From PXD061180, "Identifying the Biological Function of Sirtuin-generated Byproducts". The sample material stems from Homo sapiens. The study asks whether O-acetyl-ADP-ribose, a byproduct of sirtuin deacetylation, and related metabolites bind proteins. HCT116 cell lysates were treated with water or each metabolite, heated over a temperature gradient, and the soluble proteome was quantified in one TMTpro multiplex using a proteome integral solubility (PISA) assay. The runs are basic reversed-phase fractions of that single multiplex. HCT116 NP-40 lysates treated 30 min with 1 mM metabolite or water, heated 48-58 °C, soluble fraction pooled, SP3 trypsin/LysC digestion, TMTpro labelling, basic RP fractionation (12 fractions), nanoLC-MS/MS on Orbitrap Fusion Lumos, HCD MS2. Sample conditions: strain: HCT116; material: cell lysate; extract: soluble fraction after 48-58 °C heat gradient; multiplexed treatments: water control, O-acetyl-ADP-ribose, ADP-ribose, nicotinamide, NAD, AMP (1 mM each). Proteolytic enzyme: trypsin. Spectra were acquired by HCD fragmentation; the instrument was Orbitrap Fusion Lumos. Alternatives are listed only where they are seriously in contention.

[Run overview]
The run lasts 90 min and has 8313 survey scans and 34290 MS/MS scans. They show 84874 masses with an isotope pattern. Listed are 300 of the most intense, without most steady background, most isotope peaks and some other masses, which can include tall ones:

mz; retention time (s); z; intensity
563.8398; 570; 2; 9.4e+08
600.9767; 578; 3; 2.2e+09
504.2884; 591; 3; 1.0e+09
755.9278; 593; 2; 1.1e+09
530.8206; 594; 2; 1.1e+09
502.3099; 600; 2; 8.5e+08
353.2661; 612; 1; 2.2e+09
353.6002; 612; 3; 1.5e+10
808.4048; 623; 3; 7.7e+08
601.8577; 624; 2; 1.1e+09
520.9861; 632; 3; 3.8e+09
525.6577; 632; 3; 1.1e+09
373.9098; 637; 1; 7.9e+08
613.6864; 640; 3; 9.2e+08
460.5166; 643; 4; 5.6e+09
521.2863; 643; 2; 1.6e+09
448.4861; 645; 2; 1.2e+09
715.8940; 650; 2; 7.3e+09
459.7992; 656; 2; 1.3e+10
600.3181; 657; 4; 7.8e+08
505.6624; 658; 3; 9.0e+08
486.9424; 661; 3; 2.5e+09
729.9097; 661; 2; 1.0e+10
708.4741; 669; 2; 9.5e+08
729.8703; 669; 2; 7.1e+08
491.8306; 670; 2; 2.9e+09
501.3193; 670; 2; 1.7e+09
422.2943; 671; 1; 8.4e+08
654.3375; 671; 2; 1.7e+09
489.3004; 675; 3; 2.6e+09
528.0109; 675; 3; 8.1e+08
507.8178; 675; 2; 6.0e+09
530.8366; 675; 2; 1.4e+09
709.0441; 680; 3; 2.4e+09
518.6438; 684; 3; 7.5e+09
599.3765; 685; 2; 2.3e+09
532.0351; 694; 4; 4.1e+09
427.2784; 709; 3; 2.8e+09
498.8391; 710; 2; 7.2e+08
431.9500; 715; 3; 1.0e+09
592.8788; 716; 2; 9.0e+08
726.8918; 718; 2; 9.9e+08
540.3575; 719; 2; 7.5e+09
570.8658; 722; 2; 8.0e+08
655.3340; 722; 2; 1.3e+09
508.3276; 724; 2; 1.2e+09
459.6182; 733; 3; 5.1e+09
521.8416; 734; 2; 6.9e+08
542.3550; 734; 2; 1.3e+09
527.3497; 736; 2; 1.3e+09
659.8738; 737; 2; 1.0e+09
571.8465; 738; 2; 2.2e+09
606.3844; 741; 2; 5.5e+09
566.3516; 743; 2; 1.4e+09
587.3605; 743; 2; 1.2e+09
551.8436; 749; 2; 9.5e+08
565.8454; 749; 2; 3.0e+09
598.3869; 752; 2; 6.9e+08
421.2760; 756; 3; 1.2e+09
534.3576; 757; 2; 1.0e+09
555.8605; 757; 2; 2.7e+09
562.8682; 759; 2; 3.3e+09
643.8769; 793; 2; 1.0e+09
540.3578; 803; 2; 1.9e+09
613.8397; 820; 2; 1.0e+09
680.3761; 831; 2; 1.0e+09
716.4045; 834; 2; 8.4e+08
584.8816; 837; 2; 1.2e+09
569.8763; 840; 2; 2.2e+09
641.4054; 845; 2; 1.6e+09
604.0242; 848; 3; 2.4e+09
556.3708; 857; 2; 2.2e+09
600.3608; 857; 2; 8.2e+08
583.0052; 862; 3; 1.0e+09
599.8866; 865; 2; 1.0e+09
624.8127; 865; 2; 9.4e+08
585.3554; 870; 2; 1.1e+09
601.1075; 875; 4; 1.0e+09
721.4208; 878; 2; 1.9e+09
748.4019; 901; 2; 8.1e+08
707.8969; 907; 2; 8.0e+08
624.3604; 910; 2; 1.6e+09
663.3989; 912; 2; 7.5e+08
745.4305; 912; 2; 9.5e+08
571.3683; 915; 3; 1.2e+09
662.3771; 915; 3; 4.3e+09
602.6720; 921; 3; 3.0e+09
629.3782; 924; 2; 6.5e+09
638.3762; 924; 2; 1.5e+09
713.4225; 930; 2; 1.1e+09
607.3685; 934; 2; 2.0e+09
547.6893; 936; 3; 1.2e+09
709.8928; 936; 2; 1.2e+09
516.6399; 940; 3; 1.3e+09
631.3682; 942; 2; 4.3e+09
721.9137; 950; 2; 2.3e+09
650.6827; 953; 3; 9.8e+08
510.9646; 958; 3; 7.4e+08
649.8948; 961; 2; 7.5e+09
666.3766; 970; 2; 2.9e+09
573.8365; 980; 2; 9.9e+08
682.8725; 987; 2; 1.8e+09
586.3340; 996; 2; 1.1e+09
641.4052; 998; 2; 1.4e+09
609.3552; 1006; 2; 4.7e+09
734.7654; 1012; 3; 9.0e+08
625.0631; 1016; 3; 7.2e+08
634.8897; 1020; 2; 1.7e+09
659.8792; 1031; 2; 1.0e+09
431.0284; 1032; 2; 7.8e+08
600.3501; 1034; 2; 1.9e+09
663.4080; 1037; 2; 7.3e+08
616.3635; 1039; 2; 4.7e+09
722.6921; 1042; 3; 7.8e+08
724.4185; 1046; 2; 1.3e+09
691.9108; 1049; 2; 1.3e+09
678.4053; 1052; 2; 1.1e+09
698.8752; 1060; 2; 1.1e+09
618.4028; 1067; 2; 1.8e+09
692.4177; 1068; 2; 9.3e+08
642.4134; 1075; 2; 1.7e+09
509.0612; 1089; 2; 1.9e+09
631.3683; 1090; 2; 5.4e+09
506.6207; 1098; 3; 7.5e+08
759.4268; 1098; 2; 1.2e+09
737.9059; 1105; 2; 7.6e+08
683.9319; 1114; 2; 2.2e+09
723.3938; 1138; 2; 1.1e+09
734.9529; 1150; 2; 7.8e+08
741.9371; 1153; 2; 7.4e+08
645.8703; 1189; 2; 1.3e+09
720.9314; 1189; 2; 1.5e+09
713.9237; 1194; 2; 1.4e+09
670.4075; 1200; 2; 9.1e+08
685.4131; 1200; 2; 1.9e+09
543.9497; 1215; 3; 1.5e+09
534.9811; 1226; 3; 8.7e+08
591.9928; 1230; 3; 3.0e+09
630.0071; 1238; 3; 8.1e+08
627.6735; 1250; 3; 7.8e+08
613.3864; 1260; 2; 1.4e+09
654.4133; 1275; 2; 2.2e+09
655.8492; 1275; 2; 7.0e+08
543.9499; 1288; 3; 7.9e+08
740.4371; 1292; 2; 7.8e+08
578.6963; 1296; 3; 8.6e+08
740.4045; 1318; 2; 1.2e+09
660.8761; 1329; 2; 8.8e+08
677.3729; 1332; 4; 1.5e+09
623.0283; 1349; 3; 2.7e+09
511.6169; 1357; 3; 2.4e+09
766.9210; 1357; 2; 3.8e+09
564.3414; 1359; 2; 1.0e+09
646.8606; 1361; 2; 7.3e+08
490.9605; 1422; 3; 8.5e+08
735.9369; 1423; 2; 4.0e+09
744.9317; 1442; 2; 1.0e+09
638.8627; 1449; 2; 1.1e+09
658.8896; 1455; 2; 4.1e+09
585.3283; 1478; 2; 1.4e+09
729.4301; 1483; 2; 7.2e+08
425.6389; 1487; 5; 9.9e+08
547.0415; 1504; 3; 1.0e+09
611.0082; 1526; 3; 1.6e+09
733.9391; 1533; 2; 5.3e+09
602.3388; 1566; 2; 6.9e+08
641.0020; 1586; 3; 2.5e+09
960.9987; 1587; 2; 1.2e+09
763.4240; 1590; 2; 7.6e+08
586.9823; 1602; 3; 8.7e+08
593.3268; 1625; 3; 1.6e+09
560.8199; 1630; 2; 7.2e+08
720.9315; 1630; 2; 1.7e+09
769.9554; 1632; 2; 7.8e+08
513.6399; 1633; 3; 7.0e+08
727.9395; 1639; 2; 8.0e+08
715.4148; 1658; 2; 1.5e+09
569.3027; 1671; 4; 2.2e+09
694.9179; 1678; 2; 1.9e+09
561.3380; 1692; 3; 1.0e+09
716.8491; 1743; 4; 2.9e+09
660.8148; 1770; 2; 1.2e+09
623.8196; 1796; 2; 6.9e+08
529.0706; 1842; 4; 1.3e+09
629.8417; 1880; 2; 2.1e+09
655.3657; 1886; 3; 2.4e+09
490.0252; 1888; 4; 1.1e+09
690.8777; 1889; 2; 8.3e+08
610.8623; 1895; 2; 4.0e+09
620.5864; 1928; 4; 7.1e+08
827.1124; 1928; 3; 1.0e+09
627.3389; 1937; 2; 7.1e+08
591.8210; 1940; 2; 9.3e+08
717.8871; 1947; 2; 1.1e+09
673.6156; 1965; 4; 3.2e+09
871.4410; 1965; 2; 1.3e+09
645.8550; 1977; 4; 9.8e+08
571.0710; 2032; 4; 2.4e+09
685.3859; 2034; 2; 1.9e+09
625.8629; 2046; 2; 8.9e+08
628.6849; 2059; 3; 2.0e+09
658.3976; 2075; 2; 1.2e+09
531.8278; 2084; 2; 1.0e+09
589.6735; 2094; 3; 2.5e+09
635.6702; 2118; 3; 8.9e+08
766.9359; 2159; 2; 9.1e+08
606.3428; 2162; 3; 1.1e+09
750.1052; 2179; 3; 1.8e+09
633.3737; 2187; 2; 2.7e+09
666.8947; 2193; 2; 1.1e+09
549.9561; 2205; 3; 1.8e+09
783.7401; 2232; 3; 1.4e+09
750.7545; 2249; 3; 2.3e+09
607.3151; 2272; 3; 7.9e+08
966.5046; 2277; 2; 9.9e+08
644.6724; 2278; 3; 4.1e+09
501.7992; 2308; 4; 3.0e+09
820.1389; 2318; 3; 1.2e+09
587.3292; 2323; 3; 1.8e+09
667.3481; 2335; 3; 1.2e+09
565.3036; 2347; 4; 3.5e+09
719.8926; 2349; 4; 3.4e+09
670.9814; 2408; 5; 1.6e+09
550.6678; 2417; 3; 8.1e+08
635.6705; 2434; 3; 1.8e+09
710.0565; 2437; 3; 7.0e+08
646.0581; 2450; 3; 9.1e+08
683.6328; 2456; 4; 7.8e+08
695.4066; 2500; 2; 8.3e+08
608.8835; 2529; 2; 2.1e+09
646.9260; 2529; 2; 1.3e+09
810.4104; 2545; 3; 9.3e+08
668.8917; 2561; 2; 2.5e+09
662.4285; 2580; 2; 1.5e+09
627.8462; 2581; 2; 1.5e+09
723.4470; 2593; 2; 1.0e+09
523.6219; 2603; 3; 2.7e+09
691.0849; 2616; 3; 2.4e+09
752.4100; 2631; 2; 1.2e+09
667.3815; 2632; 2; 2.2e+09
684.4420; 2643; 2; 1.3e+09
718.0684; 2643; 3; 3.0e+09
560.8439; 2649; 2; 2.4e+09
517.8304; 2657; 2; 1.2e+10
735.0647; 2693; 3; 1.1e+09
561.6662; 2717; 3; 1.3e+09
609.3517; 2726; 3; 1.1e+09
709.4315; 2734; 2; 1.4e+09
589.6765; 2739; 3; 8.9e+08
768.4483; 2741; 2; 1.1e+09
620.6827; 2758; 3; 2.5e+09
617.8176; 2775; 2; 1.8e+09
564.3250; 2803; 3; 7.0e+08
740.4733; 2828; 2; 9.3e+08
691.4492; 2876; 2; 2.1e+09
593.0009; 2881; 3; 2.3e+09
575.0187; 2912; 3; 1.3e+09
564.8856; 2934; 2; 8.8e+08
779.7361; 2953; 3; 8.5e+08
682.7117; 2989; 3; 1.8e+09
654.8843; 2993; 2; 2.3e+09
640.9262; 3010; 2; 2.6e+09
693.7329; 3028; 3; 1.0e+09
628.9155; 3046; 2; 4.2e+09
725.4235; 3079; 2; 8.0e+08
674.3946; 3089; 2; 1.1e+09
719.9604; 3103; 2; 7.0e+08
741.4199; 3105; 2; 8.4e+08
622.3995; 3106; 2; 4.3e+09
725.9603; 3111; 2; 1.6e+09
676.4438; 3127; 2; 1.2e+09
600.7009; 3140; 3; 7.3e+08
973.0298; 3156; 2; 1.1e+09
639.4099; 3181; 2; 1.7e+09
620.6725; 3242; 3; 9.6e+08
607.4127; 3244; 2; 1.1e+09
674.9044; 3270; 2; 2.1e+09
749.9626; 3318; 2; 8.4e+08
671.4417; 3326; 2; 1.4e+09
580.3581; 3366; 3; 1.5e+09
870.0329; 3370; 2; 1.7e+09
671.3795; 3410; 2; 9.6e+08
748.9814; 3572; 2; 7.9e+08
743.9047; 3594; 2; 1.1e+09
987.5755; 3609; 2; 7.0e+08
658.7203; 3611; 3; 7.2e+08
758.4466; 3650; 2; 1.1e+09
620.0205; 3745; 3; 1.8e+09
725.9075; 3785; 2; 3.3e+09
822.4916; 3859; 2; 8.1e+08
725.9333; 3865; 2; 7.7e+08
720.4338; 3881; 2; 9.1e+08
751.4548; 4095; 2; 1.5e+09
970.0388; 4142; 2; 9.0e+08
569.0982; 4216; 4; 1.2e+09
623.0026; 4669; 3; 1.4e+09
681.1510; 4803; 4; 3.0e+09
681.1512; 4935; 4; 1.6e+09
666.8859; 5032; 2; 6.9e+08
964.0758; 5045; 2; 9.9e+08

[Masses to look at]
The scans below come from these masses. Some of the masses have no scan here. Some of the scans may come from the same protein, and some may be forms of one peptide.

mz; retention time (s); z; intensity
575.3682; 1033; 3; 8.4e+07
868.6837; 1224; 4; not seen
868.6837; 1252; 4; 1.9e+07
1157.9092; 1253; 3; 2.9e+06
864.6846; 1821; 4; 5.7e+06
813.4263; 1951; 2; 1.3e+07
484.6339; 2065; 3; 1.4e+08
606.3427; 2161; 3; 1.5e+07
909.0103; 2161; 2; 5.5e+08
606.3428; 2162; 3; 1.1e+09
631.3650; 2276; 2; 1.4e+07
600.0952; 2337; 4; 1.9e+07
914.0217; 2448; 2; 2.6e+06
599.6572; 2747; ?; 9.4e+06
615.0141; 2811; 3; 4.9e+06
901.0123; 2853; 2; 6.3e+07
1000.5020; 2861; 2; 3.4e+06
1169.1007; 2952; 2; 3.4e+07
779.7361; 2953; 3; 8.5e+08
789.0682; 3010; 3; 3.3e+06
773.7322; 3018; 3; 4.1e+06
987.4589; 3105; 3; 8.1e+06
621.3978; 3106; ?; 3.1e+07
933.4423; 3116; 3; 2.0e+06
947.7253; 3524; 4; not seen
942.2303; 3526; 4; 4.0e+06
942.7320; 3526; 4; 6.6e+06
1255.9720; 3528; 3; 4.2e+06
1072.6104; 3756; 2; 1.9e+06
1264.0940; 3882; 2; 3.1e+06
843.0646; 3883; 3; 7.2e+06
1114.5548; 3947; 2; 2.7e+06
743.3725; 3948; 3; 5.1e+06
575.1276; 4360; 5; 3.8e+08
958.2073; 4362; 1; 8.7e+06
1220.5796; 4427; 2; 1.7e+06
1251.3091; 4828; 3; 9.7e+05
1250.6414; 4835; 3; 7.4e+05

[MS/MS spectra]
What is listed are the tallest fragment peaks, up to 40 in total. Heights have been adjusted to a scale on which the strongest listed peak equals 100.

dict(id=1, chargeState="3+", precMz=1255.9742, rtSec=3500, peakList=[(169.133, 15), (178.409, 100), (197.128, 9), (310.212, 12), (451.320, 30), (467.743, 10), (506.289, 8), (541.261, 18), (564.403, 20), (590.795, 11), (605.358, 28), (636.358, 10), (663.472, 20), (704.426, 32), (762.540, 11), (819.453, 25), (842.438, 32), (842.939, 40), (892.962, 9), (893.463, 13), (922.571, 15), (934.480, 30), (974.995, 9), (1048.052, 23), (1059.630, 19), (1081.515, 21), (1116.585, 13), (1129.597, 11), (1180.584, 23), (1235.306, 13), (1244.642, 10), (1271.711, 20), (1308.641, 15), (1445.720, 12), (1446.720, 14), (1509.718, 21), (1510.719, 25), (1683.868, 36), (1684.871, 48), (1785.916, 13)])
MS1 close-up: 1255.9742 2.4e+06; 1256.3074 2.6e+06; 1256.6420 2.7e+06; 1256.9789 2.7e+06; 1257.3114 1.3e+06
First choice: (tmtpro)-SNVVDDM(ox)VQSNPVLYTPGEEPDHC(cam)VVIK(tmtpro)
Assignment confidence: firm, 99%
Protein: Inositol-3-phosphate synthase 1 (ISYNA1, Q9NPH2)
Annotation:
y12 isotope	1684.87
y12++ isotope	842.94
y12	1683.87
y12++	842.44
b4	704.43
b6	934.48
y1	451.32
b3	605.36
b5	819.45
b11 isotope	1510.72
b8	1180.58
b7	1081.52
b11	1509.72
y8	1271.71
y2	564.40
y3	663.47
y6	1059.63
y5	922.57
int. PV-CO	169.13
b9	1308.64
b11-CH4SO isotope	1446.72
y13++ isotope	893.46
b8-CH4SO	1116.59
b11-CH4SO	1445.72
int. PVL	310.21
y4	762.54
y8++	636.36
b9-CH4SO	1244.64
y13++	892.96
int. PV	197.13
b2	506.29

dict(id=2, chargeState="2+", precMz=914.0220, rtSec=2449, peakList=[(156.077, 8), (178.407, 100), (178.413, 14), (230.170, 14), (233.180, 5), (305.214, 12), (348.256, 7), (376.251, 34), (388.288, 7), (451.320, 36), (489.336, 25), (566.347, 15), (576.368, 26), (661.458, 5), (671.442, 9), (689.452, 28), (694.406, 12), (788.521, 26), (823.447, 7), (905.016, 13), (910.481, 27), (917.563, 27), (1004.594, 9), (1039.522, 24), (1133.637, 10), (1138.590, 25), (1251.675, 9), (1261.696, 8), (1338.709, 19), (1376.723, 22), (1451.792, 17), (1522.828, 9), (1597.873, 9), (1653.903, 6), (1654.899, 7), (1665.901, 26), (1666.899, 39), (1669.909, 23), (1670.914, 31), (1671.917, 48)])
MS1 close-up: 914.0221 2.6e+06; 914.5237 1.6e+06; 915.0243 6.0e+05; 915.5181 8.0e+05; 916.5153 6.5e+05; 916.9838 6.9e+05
First choice: (tmtpro)-ALSIVESEQDK(tmtpro)
Assignment confidence: firm, 99%
Protein: Superkiller complex protein 3 (SKIC3, Q6PGP7)
Annotation:
y1	451.32
b1	376.25
b4	689.45
y5	910.48
b6	917.56
b5	788.52
b3	576.37
y7	1138.59
b2	489.34
y6	1039.52
b10	1376.72
y9	1338.71
y10	1451.79
y2	566.35
precursor-H2O++	905.02
y3	694.41
tag ion	305.21
b8	1133.64
b4-H2O	671.44
b7	1004.59
y8	1251.68
b9	1261.70
y4	823.45
a1	348.26
a4	661.46

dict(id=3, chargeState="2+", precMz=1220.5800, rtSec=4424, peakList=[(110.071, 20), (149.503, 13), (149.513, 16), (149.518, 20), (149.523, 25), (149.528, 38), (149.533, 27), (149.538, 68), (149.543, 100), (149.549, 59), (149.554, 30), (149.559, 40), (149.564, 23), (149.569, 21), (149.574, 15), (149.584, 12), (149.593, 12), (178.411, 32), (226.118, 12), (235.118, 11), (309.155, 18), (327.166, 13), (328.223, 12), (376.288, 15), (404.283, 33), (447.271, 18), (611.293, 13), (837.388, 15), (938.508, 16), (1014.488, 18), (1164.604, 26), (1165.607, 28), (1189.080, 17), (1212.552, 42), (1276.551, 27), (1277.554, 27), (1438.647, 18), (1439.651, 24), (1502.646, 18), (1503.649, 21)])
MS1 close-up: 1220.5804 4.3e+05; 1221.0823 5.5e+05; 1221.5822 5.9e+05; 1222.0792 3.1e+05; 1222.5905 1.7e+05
First choice: (tmtpro)-VSFC(cam)TDM(ox)DPEPQTFHPVL
Assignment confidence: fair, 75%
Protein: Inositol-3-phosphate synthase 1 (ISYNA1, Q9NPH2), if the peptide is right
Annotation:
b8-CH4SO	1212.55
b1	404.28
y10 isotope	1165.61
b8 isotope	1277.55
b8	1276.55
y10	1164.60
b10-CH4SO isotope	1439.65
b10 isotope	1503.65
imm. H	110.07
y4-H2O	447.27
b10-CH4SO	1438.65
b6	1014.49
b10	1502.65
y8	938.51
a1	376.29
y3	328.22

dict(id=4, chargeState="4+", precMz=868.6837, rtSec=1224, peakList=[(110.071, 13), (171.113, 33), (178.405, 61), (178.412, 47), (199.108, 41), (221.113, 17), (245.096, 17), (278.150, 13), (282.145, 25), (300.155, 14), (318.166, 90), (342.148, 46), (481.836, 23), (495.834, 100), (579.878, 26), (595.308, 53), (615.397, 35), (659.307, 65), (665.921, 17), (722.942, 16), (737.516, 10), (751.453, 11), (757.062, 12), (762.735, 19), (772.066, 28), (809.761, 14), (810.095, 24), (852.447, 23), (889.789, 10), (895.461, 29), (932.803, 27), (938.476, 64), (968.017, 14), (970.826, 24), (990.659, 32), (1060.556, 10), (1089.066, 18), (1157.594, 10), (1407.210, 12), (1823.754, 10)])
First choice: (tmtpro)-K(tmtpro)GPVPAATNGC(cam)TGDANGHLQEEPPM(ox)PTT
Assignment confidence: firm, 99%
Protein: Inositol-3-phosphate synthase 1 (ISYNA1, Q9NPH2)
Annotation:
b4++	495.83
y3	318.17
y6	659.31
b22+++	938.48
y6-CH4SO	595.31
int. PPM(ox)	342.15
int. PT	199.11
b7++	615.40
int. PT-CO	171.11
b4	990.66
b21+++	895.46
b18+++	772.07
b6++	579.88
b19+++ isotope	810.10
b23+++	970.83
b20+++	852.45
b17++	1089.07
y2	221.11
b8++	665.92
int. PM(ox)	245.10
b9++	722.94
b19+++	809.76
b14++	968.02
y3-H2O	300.16
imm. H	110.07
b22++	1407.21
b10++	751.45
b18++	1157.59
b1	737.52
b16++	1060.56

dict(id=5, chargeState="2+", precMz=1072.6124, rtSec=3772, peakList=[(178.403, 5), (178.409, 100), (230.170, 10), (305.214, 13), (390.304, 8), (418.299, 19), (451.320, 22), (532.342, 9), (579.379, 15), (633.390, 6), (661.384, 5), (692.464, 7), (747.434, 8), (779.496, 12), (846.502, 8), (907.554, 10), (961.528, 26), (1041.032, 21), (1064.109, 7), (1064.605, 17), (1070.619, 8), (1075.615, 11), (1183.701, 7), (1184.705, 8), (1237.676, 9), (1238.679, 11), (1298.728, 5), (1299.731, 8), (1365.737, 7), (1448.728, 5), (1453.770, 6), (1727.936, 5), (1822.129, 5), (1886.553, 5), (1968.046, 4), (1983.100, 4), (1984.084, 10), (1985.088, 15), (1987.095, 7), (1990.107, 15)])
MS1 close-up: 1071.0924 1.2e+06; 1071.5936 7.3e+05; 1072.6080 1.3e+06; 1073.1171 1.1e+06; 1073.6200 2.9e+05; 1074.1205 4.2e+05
First choice: (tmtpro)-LNTNVDLYQSLQK(tmtpro)
Assignment confidence: firm, 99%
Protein: Mitochondrial intermediate peptidase (MIPEP, Q99797)
Annotation:
b6	961.53
y1	451.32
b1	418.30
precursor-NH3++ isotope	1064.61
y2	579.38
tag ion	305.21
y4	779.50
b8 isotope	1238.68
y5	907.55
b8	1237.68
b2	532.34
b5	846.50
b4	747.43
y6	1070.62
y7 isotope	1184.71
y8 isotope	1299.73
a1	390.30
y7	1183.70
precursor-NH3++	1064.11
y3	692.46
b9	1365.74
b3	633.39
y8	1298.73

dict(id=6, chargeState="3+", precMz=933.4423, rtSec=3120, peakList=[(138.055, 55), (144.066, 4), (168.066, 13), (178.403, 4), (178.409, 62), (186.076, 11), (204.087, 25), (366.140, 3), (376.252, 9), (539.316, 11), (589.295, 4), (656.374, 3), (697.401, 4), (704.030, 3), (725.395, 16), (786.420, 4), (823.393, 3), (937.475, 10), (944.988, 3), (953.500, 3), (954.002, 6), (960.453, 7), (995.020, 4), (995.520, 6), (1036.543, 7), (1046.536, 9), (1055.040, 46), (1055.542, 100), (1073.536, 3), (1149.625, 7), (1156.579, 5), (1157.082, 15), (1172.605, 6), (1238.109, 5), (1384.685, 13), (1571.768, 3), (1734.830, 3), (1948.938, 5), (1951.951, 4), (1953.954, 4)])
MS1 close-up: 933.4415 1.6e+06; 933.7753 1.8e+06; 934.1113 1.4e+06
First choice: (tmtpro)-AYWPDVIHSFPN(HexNAc2Hex3)R
Assignment confidence: good, 90%
Protein: Ribonuclease T2 (RNASET2, O00584)
Annotation:
Y1++ isotope	1055.54
HexNAc fragment	138.06
Y1++	1055.04
HexNAc	204.09
b3	725.40
HexNAc-2H2O	168.07
b2	539.32
HexNAc-H2O	186.08
b5	937.48
b1	376.25
b6	1036.54
b7	1149.63
Y0++ isotope	954.00
Y2++	1156.58
a3	697.40
HexNAc fragment	144.07
HexHexNAc	366.14
Y0++	953.50

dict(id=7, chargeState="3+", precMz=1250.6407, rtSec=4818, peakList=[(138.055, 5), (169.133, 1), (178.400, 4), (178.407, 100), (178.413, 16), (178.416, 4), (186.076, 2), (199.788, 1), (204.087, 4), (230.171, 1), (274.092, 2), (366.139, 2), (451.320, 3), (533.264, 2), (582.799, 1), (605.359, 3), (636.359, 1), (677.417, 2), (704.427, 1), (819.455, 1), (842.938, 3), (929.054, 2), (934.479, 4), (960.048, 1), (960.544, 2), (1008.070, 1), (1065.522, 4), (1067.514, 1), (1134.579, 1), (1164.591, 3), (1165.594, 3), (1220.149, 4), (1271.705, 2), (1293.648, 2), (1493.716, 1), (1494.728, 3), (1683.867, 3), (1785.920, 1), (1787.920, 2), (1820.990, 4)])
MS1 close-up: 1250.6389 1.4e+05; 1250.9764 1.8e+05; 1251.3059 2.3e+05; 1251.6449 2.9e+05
Compared with scan 1, this peptide measures about 16.00 Da lighter. The peaks in common include that scan's b3, b4, b5, b6, y1, y8, y8++ and y12. Shifted by that mass: that scan's b7 to 1065.52, b8 to 1164.59, b11 to 1493.72.
First choice: (tmtpro)-SNVVDDMVQSNPVLYTPGEEPDHC(cam)VVIK(tmtpro)
Assignment confidence: good, 90%
Protein: Inositol-3-phosphate synthase 1 (ISYNA1, Q9NPH2)
Annotation:
b6	934.48
b7	1065.52
y1	451.32
b8 isotope	1165.59
y12	1683.87
b8	1164.59
b3	605.36
b11 isotope	1494.73
y8	1271.71
b11	1493.72
y8++	636.36
b4	704.43
b5	819.46

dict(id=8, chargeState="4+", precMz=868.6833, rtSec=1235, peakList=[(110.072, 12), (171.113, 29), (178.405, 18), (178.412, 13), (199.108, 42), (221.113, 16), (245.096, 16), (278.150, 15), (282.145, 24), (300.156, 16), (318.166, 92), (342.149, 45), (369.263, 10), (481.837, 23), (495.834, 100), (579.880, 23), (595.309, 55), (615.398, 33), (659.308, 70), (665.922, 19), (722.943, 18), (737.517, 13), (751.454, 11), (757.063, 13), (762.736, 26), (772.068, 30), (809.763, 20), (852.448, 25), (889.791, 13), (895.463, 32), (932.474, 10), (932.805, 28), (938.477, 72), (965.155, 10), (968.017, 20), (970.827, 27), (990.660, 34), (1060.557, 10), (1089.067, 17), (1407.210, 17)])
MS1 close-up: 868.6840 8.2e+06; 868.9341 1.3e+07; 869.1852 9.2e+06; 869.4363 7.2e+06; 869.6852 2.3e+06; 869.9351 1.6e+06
Same precursor as scan 4 and at about the same time. Recurring here: scan 4's b20+++, b21+++, b22++, b22+++, b23+++, y2, y3 and y6.
First choice: (tmtpro)-K(tmtpro)GPVPAATNGC(cam)TGDANGHLQEEPPM(ox)PTT
Assignment confidence: firm, 99%
Protein: Inositol-3-phosphate synthase 1 (ISYNA1, Q9NPH2)
Annotation:
b4++	495.83
y3	318.17
b22+++	938.48
y6	659.31
y6-CH4SO	595.31
int. PPM(ox)	342.15
int. PT	199.11
b4	990.66
b7++	615.40
b21+++	895.46
b18+++	772.07
int. PT-CO	171.11
b23+++	970.83
b20+++	852.45
b6++	579.88
b19+++	809.76
b14++	968.02
b8++	665.92
b9++	722.94
b17++	1089.07
b22++	1407.21
y2	221.11
int. PM(ox)	245.10
y3-H2O	300.16
b1	737.52
imm. H	110.07
b10++	751.45
b16++	1060.56
b1++	369.26

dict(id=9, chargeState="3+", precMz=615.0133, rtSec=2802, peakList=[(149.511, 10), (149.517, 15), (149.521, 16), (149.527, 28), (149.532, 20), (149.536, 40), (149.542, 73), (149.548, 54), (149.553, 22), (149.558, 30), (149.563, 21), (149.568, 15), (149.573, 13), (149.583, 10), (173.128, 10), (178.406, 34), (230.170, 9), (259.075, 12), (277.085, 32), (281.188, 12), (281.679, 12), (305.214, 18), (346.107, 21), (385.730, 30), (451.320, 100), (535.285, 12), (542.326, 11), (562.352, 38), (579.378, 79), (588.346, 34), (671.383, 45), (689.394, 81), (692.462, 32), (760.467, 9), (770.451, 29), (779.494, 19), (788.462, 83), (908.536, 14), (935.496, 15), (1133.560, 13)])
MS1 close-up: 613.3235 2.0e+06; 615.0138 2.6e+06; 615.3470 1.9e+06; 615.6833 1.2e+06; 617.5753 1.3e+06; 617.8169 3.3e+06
First choice: (tmtpro)-PWTVM(ox)ESLQK(tmtpro)
Assignment confidence: firm, 99%
Protein: Cytoplasmic dynein 1 light intermediate chain 2 (DYNC1LI2, O43237)
Annotation:
y1	451.32
b4	788.46
b3	689.39
y2	579.38
b3-H2O	671.38
y2-NH3	562.35
b2	588.35
int. M(ox)E	277.09
y3	692.46
b4-H2O	770.45
y4	779.49
tag ion	305.21
b5	935.50
y5	908.54
b7-H2O	1133.56
int. M(ox)E-H2O	259.08
y2-NH3++	281.68
a4	760.47

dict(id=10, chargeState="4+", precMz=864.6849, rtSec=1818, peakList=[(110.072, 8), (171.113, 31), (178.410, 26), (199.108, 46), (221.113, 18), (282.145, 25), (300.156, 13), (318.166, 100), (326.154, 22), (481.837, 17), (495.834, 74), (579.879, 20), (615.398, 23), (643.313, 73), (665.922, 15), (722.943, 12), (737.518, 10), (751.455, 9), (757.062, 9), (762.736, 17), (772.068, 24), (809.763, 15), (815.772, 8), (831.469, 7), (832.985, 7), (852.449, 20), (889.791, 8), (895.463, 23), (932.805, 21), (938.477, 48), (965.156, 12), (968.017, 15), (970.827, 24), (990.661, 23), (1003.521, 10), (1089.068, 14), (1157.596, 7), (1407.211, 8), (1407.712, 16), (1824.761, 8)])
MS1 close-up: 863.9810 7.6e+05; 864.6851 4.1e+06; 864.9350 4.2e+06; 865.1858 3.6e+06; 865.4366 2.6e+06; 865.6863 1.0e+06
Against scan 8, the neutral mass is about 15.99 Da lighter. Shared peaks include scan 8's b19+++, b20+++, b21+++, b22++, b22+++, b23+++, y2 and y3. Moved by the same mass: scan 8's y6 to 643.31.
First choice: (tmtpro)-K(tmtpro)GPVPAATNGC(cam)TGDANGHLQEEPPMPTT
Assignment confidence: firm, 99%
Protein: Inositol-3-phosphate synthase 1 (ISYNA1, Q9NPH2)
Annotation:
y3	318.17
b4++	495.83
y6	643.31
b22+++	938.48
int. PT	199.11
int. PT-CO	171.11
b23+++	970.83
b18+++	772.07
b4	990.66
b21+++	895.46
b7++	615.40
int. PPM	326.15
b6++	579.88
b20+++	852.45
y2	221.11
b22++ isotope	1407.71
b14++	968.02
b8++	665.92
b19+++	809.76
b17++	1089.07
y3-H2O	300.16
b9++	722.94
b1	737.52
b10++	751.46
b22++	1407.21
imm. H	110.07
b18++	1157.60
b11++	831.47

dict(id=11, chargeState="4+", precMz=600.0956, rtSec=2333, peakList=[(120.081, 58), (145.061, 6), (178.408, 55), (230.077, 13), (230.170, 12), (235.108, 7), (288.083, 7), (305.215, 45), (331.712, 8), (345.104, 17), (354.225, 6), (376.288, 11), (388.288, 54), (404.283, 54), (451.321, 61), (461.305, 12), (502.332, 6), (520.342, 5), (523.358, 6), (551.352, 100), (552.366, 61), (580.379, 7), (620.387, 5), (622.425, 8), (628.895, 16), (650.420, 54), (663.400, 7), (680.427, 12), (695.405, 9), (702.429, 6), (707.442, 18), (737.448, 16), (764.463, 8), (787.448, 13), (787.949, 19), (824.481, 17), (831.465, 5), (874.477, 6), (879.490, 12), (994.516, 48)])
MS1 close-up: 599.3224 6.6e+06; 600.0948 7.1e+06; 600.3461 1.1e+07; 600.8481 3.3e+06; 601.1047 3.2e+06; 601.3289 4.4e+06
First choice: (tmtpro)-VFVGGDDFK(tmtpro)SGQTK(tmtpro)
Assignment confidence: firm, 99%
Protein: Inositol-3-phosphate synthase 1 (ISYNA1, Q9NPH2)
Annotation:
b2	551.35
y2	552.37
y1	451.32
imm. F	120.08
b3	650.42
b1	404.28
b7	994.52
tag ion	305.22
b9++ isotope	787.95
b4	707.44
int. GGDD	345.10
y5	824.48
y4	737.45
y6++	628.90
b9++	787.45
int. GGD	230.08
y3	680.43
b6	879.49
a1	376.29
int. DFK(tmtpro)	695.41
a3	622.43
b5	764.46
y3-H2O++	331.71
int. GDD	288.08
int. FK(tmtpro)	580.38
y3-NH3	663.40
y7++	702.43
int. K(tmtpro)S-H2O	502.33
y11++	874.48
a2	523.36
int. SG	145.06
y6-NH3++	620.39
int. K(tmtpro)S	520.34

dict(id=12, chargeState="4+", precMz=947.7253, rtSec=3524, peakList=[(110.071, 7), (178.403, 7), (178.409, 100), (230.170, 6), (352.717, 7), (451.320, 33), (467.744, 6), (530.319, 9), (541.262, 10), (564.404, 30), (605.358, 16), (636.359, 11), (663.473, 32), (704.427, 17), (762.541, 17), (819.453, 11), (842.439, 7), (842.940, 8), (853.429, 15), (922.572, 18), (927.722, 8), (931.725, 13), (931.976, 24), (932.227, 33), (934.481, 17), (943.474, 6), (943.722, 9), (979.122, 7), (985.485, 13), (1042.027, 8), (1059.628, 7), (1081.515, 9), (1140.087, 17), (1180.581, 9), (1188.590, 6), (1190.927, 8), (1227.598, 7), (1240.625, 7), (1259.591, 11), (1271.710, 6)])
Relative to scan 1, the neutral mass is about 21.97 Da heavier. Shared peaks include that scan's y1, y2, y3, y4, y5, y6, y8 and y8++. Shifted by that mass, divided by the ion's charge: that scan's y12++ to 853.43.
First choice: (tmtpro)-SNVVDDM(ox)VQSNPVLYTPGEEPDHC(cam)VVIK(tmtpro), carrying a sodium ion in place of a proton (+21.982 Da) at an undetermined site
Assignment confidence: good, 90%
Protein: Inositol-3-phosphate synthase 1 (ISYNA1, Q9NPH2)
Annotation:
precursor-CH4SO++++ 2nd isotope	932.23
y1	451.32
y3	663.47
y2	564.40
precursor-CH4SO++++ isotope	931.98
y5	922.57
y4	762.54
b4	704.43
b6	934.48
y17++	1140.09
b3	605.36
y12++	853.43
y14++	985.49
precursor-CH4SO++++	931.73
y8++	636.36
b5	819.45
b7	1081.52
y6++	530.32
precursor-NH3++++ isotope	943.72
b8	1180.58
y15++	1042.03
y19++	1240.63
y6	1059.63
imm. H	110.07
y8	1271.71
precursor-NH3++++	943.47
y18-NH3++	1188.59

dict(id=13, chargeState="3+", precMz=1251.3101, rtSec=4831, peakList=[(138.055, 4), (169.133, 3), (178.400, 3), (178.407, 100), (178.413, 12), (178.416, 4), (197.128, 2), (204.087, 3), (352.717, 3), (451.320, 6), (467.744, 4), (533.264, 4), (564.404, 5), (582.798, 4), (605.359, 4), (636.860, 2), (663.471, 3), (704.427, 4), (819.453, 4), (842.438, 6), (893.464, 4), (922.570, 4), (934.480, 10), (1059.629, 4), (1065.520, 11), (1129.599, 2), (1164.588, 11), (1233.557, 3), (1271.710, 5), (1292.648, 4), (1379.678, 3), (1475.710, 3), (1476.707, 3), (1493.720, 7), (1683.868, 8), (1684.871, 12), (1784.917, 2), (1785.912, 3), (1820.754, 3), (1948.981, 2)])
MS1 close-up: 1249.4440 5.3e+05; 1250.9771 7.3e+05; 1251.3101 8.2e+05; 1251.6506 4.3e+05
First choice: (tmtpro)-SNVVDDMVQSNPVLYTPGEEPDHC(cam)VVIK(tmtpro) via the M+2 peak
Assignment confidence: firm, 99%
Protein: Inositol-3-phosphate synthase 1 (ISYNA1, Q9NPH2)
Annotation:
y12 isotope	1684.87
b8	1164.59
b7	1065.52
b6	934.48
y12	1683.87
b11	1493.72
y1	451.32
y12++	842.44
y8	1271.71
y2	564.40
b3	605.36
b4	704.43
b5	819.45
b9	1292.65
y5	922.57
y6	1059.63
b14-NH3	1785.91
b11-NH3	1476.71
b10	1379.68
y3	663.47
b11-H2O	1475.71
b15-NH3	1948.98
y13	1784.92

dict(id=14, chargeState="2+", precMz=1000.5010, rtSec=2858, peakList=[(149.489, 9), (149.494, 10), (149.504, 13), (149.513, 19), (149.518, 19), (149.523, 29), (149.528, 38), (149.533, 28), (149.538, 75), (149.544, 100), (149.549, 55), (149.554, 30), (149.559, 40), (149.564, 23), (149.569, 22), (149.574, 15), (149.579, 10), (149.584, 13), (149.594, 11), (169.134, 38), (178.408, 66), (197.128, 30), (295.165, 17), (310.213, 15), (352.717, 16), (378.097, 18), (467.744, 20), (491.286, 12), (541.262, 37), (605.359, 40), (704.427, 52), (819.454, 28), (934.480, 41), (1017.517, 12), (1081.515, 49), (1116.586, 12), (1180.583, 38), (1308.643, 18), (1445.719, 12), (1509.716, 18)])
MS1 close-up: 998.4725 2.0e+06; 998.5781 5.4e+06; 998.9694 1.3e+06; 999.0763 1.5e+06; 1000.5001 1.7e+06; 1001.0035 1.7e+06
Relative to scan 1, the neutral mass is about 1765.91 Da lighter. Shared peaks include that scan's b3, b4, b5, b6, b7, b8, b9 and b11.
First choice: (tmtpro)-SNVVDDM(ox)VQSNPVLY
Assignment confidence: firm, 99%
Protein: Inositol-3-phosphate synthase 1 (ISYNA1, Q9NPH2)
Annotation:
b4	704.43
b7	1081.52
b6	934.48
b3	605.36
b8	1180.58
b5	819.45
b9	1308.64
int. DDM(ox)	378.10
b11	1509.72
y2	295.17
int. PVL	310.21
b7-CH4SO	1017.52
b8-CH4SO	1116.59
y4	491.29
b11-CH4SO	1445.72

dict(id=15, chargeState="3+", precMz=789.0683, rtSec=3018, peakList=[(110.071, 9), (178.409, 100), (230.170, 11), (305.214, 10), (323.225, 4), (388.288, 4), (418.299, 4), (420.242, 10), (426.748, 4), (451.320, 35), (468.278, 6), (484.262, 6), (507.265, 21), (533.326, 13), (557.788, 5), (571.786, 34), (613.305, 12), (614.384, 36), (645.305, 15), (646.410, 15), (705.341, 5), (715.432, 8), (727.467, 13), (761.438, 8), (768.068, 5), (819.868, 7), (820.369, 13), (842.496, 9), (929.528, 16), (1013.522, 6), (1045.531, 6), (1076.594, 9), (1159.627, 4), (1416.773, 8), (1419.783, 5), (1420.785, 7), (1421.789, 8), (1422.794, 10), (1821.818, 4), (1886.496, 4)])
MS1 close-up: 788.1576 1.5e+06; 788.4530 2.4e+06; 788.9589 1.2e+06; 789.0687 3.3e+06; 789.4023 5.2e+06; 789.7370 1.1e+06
First choice: (tmtpro)-DLIS(fo)HDEM(ox)FSDIYK(tmtpro)
Assignment confidence: good, 85%
Protein: Translationally-controlled tumor protein (TPT1, P13693)
Annotation:
y2	614.38
y1	451.32
b7++	571.79
b6++	507.27
y5	929.53
b8++	645.31
b3	646.41
b11++ isotope	820.37
y3	727.47
b2	533.33
b1	420.24
tag ion	305.21
y4	842.50
imm. H	110.07
y6	1076.59
b4	761.44
b11++	819.87
b6	1013.52
y7-CH4SO	1159.63

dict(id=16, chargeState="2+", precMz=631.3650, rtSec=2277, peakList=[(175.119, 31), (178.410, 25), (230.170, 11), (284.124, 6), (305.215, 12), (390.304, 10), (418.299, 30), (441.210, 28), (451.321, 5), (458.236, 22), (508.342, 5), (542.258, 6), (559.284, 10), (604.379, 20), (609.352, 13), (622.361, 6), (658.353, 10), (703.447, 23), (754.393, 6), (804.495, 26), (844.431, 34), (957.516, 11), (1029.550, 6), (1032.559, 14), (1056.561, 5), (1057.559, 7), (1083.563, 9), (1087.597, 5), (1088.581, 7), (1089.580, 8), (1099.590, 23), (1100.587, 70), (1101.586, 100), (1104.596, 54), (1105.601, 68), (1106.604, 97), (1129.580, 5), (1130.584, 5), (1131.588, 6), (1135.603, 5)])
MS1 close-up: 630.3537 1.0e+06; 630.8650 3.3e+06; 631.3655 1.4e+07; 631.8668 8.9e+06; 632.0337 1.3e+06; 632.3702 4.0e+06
First choice: (tmtpro)-LWVTPGER
Assignment confidence: firm, 99%
Protein: Uncharacterized protein KIAA2013 (KIAA2013, Q8IYS2)
Annotation:
y7	844.43
y1	175.12
b1	418.30
y4-NH3	441.21
b4	804.50
b3	703.45
y4	458.24
b2	604.38
tag ion	305.22
y6	658.35
y5	559.28
a1	390.30
precursor-H2O++	622.36
int. PGE	284.12
y5-NH3	542.26

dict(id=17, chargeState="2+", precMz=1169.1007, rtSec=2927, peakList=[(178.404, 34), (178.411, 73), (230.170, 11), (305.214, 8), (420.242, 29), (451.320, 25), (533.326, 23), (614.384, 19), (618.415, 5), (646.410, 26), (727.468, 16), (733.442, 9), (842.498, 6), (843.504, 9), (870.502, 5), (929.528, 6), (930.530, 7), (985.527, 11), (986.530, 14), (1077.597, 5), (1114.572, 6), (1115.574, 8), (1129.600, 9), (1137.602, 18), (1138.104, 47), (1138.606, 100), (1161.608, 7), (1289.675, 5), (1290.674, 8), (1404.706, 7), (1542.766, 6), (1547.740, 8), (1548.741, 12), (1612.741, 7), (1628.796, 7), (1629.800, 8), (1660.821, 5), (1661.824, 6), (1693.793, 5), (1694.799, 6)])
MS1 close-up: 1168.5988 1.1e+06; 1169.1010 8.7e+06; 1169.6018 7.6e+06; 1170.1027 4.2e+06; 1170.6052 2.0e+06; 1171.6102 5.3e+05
Compared with scan 15, the neutral mass is about 28.00 Da lighter. Shared peaks include that scan's b1, b2, b3, y1, y2, y3, y4 and y5. Shifted by that mass: scan 15's b4 to 733.44, b6 to 985.53.
First choice: (tmtpro)-DLISHDEM(ox)FSDIYK(tmtpro)
Assignment confidence: firm, 99%
Protein: Translationally-controlled tumor protein (TPT1, P13693)
Annotation:
b1	420.24
b3	646.41
y1	451.32
b2	533.33
y2	614.38
y3	727.47
b6	985.53
b4	733.44
b7 isotope	1115.57
tag ion	305.21
b7	1114.57
y5	929.53
y4	842.50
b5	870.50
a3	618.42

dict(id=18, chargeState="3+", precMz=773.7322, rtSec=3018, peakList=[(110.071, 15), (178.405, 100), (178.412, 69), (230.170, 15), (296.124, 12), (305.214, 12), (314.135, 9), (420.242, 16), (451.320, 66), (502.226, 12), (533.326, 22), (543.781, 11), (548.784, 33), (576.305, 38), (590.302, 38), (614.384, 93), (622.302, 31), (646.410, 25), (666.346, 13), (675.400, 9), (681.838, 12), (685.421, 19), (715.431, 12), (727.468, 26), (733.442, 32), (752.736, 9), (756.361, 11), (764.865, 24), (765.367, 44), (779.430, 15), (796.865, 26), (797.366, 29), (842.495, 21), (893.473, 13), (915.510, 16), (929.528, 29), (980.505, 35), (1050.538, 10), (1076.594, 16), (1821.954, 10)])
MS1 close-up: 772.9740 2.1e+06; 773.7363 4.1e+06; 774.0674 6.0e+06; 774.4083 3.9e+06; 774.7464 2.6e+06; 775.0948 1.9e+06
Against scan 17, the neutral mass is about 18.01 Da lighter. Recurring here: that scan's b2, b3, b4, y1, y2, y3, y4 and y5.
First choice: (tmtpro)-DLISHD(-h2o)EM(ox)FSDIYK(tmtpro)
Assignment confidence: tentative, 55%
Other candidates: (tmtpro)-DLISHDE(-h2o)M(ox)FSDIYK(tmtpro) - speculative, 30%
Positional isomers that this scan does not fully resolve.
Protein: Translationally-controlled tumor protein (TPT1, P13693)
Annotation (top candidate):
y2	614.38
y1	451.32
b7++	548.78
b4	733.44
b8++	622.30
b11++ isotope	797.37
y5	929.53
b11++	796.87
y3	727.47
b3	646.41
b2	533.33
y4	842.50
b1	420.24
y6	1076.59
imm. H	110.07
tag ion	305.21
b4-H2O	715.43

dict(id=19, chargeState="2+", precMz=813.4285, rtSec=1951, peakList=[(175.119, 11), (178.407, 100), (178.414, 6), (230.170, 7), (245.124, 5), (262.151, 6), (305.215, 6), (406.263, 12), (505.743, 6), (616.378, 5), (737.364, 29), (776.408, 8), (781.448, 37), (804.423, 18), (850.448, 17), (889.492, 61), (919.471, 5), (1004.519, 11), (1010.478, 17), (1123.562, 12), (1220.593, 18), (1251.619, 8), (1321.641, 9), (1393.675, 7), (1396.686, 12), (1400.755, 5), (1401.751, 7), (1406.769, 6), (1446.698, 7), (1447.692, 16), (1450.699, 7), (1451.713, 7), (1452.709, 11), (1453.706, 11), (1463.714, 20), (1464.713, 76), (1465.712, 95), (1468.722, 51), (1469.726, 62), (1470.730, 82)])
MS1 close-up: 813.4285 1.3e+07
First choice: (tmtpro)-TSEDIC(cam)LQLSR
Assignment confidence: firm, 99%
Protein: Motile sperm domain-containing protein 2 (MOSPD2, Q8NHP6)
Annotation:
y7	889.49
b4	737.36
y10	1220.59
precursor-H2O++	804.42
b6	1010.48
b5	850.45
b1	406.26
b7	1123.56
y8	1004.52
y1	175.12
b8	1251.62
y6	776.41
tag ion	305.22
y2	262.15
y5	616.38
y2-NH3	245.12

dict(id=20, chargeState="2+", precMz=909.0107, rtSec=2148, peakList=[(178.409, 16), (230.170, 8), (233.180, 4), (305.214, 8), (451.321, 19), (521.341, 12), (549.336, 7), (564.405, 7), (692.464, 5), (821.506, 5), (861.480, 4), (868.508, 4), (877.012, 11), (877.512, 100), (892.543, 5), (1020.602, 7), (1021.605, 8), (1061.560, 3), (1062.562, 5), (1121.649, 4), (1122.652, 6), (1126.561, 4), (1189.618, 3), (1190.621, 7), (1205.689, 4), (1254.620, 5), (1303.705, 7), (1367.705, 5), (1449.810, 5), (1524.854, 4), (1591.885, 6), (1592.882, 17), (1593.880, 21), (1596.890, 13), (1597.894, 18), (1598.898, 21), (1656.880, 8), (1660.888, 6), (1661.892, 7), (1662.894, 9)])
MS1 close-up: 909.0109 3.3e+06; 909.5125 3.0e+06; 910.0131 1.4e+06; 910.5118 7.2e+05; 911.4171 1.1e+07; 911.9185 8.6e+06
First choice: (tmtpro)-PFM(ox)TGAAEQIK(tmtpro)
Assignment confidence: firm, 99%
Protein: Translationally-controlled tumor protein (TPT1, P13693) (or a close relative)
Annotation:
y1	451.32
a2	521.34
precursor-CH4SO++	877.01
y7 isotope	1021.61
tag ion	305.21
y7	1020.60
b2	549.34
y2	564.41
y8 isotope	1122.65
y5	892.54
y4	821.51
y3	692.46
y8	1121.65
b6-CH4SO	861.48
b9-CH4SO	1189.62
b8-CH4SO	1061.56

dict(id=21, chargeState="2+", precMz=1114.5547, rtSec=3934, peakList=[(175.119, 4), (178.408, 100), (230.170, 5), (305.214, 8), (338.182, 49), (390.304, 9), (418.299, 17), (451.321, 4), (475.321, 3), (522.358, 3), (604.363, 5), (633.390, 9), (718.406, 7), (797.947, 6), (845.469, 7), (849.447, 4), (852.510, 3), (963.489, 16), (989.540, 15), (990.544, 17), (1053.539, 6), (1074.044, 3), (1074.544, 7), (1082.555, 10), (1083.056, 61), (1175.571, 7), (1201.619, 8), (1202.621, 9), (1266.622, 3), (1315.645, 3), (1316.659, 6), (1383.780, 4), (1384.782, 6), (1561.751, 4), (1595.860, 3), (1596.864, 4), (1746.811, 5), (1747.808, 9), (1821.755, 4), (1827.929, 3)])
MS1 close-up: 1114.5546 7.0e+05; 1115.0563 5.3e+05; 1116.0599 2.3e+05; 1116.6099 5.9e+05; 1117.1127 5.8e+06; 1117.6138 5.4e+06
First choice: (tmtpro)-IGENMNPDGM(ox)VALLDYR
Assignment confidence: firm, 99%
Protein: Translationally-controlled tumor protein (TPT1, P13693)
Annotation:
y2	338.18
b1	418.30
y9-CH4SO isotope	990.54
b6	963.49
y9-CH4SO	989.54
precursor-CH4SO++	1082.56
y11-CH4SO isotope	1202.62
a1	390.30
y16-CH4SO isotope	1747.81
y11-CH4SO	1201.62
tag ion	305.21
b4	718.41
b8	1175.57
y9	1053.54
b3	604.36
y16-CH4SO	1746.81
b5	849.45
y1	175.12
b2	475.32

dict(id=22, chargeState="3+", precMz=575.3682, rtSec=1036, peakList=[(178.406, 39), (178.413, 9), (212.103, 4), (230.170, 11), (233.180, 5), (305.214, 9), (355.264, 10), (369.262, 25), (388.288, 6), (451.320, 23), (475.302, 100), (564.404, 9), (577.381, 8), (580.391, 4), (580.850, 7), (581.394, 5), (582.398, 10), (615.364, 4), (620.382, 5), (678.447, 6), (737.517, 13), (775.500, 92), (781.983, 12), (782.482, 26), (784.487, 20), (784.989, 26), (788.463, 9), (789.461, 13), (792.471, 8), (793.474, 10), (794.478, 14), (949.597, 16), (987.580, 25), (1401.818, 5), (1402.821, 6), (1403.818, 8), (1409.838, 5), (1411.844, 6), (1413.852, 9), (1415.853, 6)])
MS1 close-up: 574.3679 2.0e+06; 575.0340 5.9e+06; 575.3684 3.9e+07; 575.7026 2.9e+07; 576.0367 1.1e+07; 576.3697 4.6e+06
First choice: (tmtpro)-K(tmtpro)PDPNIK(tmtpro)
Assignment confidence: firm, 99%
Protein: Cytoplasmic dynein 1 light intermediate chain 2 (DYNC1LI2, O43237)
Annotation:
b3++	475.30
y4	775.50
y6	987.58
b1++	369.26
y1	451.32
b3	949.60
b1	737.52
y2	564.40
tag ion	305.21
b5++	580.85
y3	678.45
int. PN	212.10

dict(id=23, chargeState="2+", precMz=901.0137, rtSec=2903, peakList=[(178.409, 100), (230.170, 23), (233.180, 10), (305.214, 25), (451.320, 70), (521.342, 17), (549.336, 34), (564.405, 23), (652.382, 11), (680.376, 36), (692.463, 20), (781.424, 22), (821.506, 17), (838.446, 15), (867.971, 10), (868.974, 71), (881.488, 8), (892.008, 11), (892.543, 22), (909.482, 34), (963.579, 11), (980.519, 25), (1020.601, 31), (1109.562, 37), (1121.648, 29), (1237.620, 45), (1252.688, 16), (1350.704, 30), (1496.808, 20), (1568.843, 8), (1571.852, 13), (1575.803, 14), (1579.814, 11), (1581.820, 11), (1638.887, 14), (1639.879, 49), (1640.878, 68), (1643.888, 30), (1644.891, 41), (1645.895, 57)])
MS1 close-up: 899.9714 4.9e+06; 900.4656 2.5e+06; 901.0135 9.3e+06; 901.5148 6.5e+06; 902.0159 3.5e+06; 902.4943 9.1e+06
Relative to scan 20, this peptide measures about 15.99 Da lighter. The peaks in common include scan 20's b2, y1, y2, y3, y4, y5, y7 and y8.
First choice: (tmtpro)-PFMTGAAEQIK(tmtpro)
Assignment confidence: firm, 99%
Protein: Translationally-controlled tumor protein (TPT1, P13693) (or a close relative)
Annotation:
y1	451.32
b9	1237.62
b8	1109.56
b3	680.38
b2	549.34
b6	909.48
y7	1020.60
b10	1350.70
y8	1121.65
tag ion	305.21
b7	980.52
y2	564.41
b4	781.42
y5	892.54
y3	692.46
y4	821.51
a2	521.34
y9	1252.69
b5	838.45
y6	963.58
precursor-H2O++	892.01
a3	652.38
a6	881.49

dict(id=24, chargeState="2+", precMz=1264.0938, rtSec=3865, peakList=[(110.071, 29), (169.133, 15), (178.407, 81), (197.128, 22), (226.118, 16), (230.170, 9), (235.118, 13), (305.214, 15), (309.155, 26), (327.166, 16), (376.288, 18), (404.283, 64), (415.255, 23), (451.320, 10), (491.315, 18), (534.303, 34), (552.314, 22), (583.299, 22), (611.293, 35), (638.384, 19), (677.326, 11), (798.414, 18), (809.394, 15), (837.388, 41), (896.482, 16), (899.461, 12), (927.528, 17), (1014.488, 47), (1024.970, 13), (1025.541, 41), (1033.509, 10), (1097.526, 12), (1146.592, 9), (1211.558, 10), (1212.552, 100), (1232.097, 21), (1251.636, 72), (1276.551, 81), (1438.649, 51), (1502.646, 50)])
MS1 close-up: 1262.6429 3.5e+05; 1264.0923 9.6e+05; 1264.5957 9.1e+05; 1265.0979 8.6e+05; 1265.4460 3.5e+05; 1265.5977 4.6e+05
First choice: (tmtpro)-VSFC(cam)TDM(ox)DPEPQTFHPVLS
Assignment confidence: firm, 99%
Protein: Inositol-3-phosphate synthase 1 (ISYNA1, Q9NPH2)
Annotation:
b8-CH4SO	1212.55
b8	1276.55
y11	1251.64
b1	404.28
b10-CH4SO	1438.65
b10	1502.65
b6	1014.49
y9	1025.54
int. PQTFH	611.29
y5-H2O	534.30
imm. H	110.07
int. PQT-H2O	309.16
y4	415.26
y5	552.31
int. PV	197.13
precursor-CH4SO++	1232.10
b3	638.38
b2	491.32
b4	798.41
a1	376.29
int. PQT	327.17
int. PQ	226.12
tag ion	305.21
int. PV-CO	169.13
int. HP	235.12
b7-CH4SO	1097.53
b5	899.46

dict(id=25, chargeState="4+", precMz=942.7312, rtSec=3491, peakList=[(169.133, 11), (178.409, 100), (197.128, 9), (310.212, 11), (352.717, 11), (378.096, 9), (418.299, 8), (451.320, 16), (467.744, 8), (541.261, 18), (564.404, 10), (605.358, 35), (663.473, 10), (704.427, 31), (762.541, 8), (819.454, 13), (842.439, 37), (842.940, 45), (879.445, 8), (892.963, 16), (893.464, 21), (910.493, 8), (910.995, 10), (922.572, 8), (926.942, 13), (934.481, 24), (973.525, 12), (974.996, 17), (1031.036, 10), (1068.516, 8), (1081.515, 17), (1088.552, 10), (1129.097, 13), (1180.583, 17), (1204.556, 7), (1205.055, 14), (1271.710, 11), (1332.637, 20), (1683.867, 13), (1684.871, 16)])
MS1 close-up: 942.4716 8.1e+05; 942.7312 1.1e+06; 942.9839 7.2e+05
First choice: (tmtpro)-SNVVDDM(ox)VQSNPVLYTPGEEPDHC(cam)VVIK(tmtpro) via the M+2 peak
Assignment confidence: firm, 98%
Protein: Inositol-3-phosphate synthase 1 (ISYNA1, Q9NPH2)
Annotation:
y12++ isotope	842.94
y12++	842.44
b3	605.36
b4	704.43
b6	934.48
y13++ isotope	893.46
b8	1180.58
b7	1081.52
y12 isotope	1684.87
y13++	892.96
y1	451.32
y17++	1129.10
b5	819.45
y12	1683.87
y8	1271.71
int. PV-CO	169.13
int. PVL	310.21
y2	564.40
y15++	1031.04
y3	663.47
int. DDM(ox)	378.10
int. PV	197.13
y4	762.54
y5	922.57

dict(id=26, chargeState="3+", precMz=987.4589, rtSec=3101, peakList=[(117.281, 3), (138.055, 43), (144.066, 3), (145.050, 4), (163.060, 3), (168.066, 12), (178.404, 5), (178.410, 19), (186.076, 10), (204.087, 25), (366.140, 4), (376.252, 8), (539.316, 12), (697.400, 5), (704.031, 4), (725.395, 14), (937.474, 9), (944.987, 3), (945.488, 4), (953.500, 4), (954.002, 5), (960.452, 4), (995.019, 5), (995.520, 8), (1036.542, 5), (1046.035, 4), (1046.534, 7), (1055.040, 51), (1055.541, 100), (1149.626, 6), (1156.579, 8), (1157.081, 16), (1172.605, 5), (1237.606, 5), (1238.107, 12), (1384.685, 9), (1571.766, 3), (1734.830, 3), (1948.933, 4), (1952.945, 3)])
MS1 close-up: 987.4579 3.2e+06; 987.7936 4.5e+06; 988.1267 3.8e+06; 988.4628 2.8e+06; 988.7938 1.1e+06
First choice: (tmtpro)-AYWPDVIHSFPN(HexNAc2Hex4)R
Assignment confidence: good, 90%
Protein: Ribonuclease T2 (RNASET2, O00584)
Annotation:
Y1++ isotope	1055.54
Y1++	1055.04
HexNAc fragment	138.06
HexNAc	204.09
Y2++ isotope	1157.08
b3	725.40
b2	539.32
Y3++ isotope	1238.11
HexNAc-2H2O	168.07
HexNAc-H2O	186.08
b5	937.47
b1	376.25
Y2++	1156.58
b7	1149.63
Y0++ isotope	954.00
b6	1036.54
a3	697.40
Y3++	1237.61
HexHexNAc	366.14
Y0++	953.50
HexNAc fragment	144.07

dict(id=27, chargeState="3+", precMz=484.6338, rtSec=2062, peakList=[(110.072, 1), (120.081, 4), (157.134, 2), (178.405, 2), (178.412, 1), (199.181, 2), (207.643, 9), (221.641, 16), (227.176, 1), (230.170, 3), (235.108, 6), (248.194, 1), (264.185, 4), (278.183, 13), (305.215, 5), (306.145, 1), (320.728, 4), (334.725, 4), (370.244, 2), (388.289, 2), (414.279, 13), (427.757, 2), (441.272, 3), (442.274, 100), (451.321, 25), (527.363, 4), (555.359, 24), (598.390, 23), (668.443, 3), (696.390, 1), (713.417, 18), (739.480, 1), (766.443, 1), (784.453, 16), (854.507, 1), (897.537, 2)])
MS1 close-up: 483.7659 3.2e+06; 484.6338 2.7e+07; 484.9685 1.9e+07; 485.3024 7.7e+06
First choice: (tmtpro)-HILAN(deam)FK(tmtpro)
Assignment confidence: firm, 99%
Protein: Translationally-controlled tumor protein (TPT1, P13693) (or a close relative)
Annotation:
b1	442.27
y1	451.32
b2	555.36
y2	598.39
y3	713.42
b1++	221.64
y4	784.45
a1	414.28
b2++	278.18
tag ion	305.22
b3++	334.73
a2	527.36
imm. F	120.08
b3	668.44
b5++	427.76
y5	897.54
int. IL-CO	199.18
b4++	370.24
y4-H2O	766.44
b4	739.48
b5	854.51
y3-NH3	696.39
imm. H	110.07
int. IL	227.18

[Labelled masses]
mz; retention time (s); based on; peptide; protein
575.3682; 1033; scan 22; (tmtpro)-K(tmtpro)PDPNIK(tmtpro); DYNC1LI2
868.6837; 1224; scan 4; (tmtpro)-K(tmtpro)GPVPAATNGC(cam)TGDANGHLQEEPPM(ox)PTT; ISYNA1
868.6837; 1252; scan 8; (tmtpro)-K(tmtpro)GPVPAATNGC(cam)TGDANGHLQEEPPM(ox)PTT; ISYNA1
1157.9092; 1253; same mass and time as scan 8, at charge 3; (tmtpro)-K(tmtpro)GPVPAATNGC(cam)TGDANGHLQEEPPM(ox)PTT; ISYNA1
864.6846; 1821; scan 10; (tmtpro)-K(tmtpro)GPVPAATNGC(cam)TGDANGHLQEEPPMPTT; ISYNA1
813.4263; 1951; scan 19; (tmtpro)-TSEDIC(cam)LQLSR; MOSPD2
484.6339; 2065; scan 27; (tmtpro)-HILAN(deam)FK(tmtpro); TPT1 (or a close relative)
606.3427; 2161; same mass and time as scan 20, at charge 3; (tmtpro)-PFM(ox)TGAAEQIK(tmtpro); TPT1 (or a close relative)
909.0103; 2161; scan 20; (tmtpro)-PFM(ox)TGAAEQIK(tmtpro); TPT1 (or a close relative)
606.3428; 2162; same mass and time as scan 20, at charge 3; (tmtpro)-PFM(ox)TGAAEQIK(tmtpro); TPT1 (or a close relative)
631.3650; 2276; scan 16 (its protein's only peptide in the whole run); (tmtpro)-LWVTPGER; KIAA2013 (rests on one peptide)
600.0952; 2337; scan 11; (tmtpro)-VFVGGDDFK(tmtpro)SGQTK(tmtpro); ISYNA1
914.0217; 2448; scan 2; (tmtpro)-ALSIVESEQDK(tmtpro); SKIC3
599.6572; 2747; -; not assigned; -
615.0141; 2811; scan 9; (tmtpro)-PWTVM(ox)ESLQK(tmtpro); DYNC1LI2
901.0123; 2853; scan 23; (tmtpro)-PFMTGAAEQIK(tmtpro); TPT1 (or a close relative)
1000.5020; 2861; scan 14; (tmtpro)-SNVVDDM(ox)VQSNPVLY; ISYNA1
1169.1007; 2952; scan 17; (tmtpro)-DLISHDEM(ox)FSDIYK(tmtpro); TPT1
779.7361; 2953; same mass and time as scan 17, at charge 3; (tmtpro)-DLISHDEM(ox)FSDIYK(tmtpro); TPT1
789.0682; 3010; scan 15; (tmtpro)-DLIS(fo)HDEM(ox)FSDIYK(tmtpro); TPT1
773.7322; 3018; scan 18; (tmtpro)-DLISHD(-h2o)EM(ox)FSDIYK(tmtpro) (site uncertain); TPT1
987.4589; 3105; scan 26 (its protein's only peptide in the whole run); (tmtpro)-AYWPDVIHSFPN(HexNAc2Hex4)R; RNASET2 (rests on one peptide)
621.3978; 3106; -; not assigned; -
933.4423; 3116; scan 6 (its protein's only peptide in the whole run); (tmtpro)-AYWPDVIHSFPN(HexNAc2Hex3)R; RNASET2 (rests on one peptide)
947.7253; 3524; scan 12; (tmtpro)-SNVVDDM(ox)VQSNPVLYTPGEEPDHC(cam)VVIK(tmtpro) with a sodium ion in place of a proton (+21.982 Da); the site is not settled; ISYNA1
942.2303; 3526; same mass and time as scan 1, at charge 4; (tmtpro)-SNVVDDM(ox)VQSNPVLYTPGEEPDHC(cam)VVIK(tmtpro); ISYNA1
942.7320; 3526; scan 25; (tmtpro)-SNVVDDM(ox)VQSNPVLYTPGEEPDHC(cam)VVIK(tmtpro) via the M+2 peak; ISYNA1
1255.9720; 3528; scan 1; (tmtpro)-SNVVDDM(ox)VQSNPVLYTPGEEPDHC(cam)VVIK(tmtpro); ISYNA1
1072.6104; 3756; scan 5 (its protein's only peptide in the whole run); (tmtpro)-LNTNVDLYQSLQK(tmtpro); MIPEP (rests on one peptide)
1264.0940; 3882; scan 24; (tmtpro)-VSFC(cam)TDM(ox)DPEPQTFHPVLS; ISYNA1
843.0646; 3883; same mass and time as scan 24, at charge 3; (tmtpro)-VSFC(cam)TDM(ox)DPEPQTFHPVLS; ISYNA1
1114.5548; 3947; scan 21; (tmtpro)-IGENMNPDGM(ox)VALLDYR; TPT1
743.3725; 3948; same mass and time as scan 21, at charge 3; (tmtpro)-IGENMNPDGM(ox)VALLDYR; TPT1
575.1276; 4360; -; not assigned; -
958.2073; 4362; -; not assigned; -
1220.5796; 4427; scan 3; (tmtpro)-VSFC(cam)TDM(ox)DPEPQTFHPVL (uncertain); ISYNA1, if the peptide is right
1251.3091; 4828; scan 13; (tmtpro)-SNVVDDMVQSNPVLYTPGEEPDHC(cam)VVIK(tmtpro) via the M+2 peak; ISYNA1
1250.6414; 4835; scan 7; (tmtpro)-SNVVDDMVQSNPVLYTPGEEPDHC(cam)VVIK(tmtpro); ISYNA1

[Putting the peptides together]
- Scans 1, 4, 7, 8, 10, 11, 12, 13, 14, 24 and 25: 5 peptides of Inositol-3-phosphate synthase 1 (ISYNA1, Q9NPH2). These scans cover residues 297-310, 357-384, 440-458 and 531-558 of its 558 residues. Scan 3 may belong here too.
- Scans 9 and 22: 2 peptides of Cytoplasmic dynein 1 light intermediate chain 2 (DYNC1LI2, O43237). These scans cover residues 142-151 and 414-420 of its 492 residues.
- Scans 15, 17, 18, 20, 21, 23 and 27: 4 peptides of Translationally-controlled tumor protein (TPT1, P13693). These scans cover residues 6-19, 113-130 and 136-152 of its 172 residues. 2 of the peptides could also come from a close relative.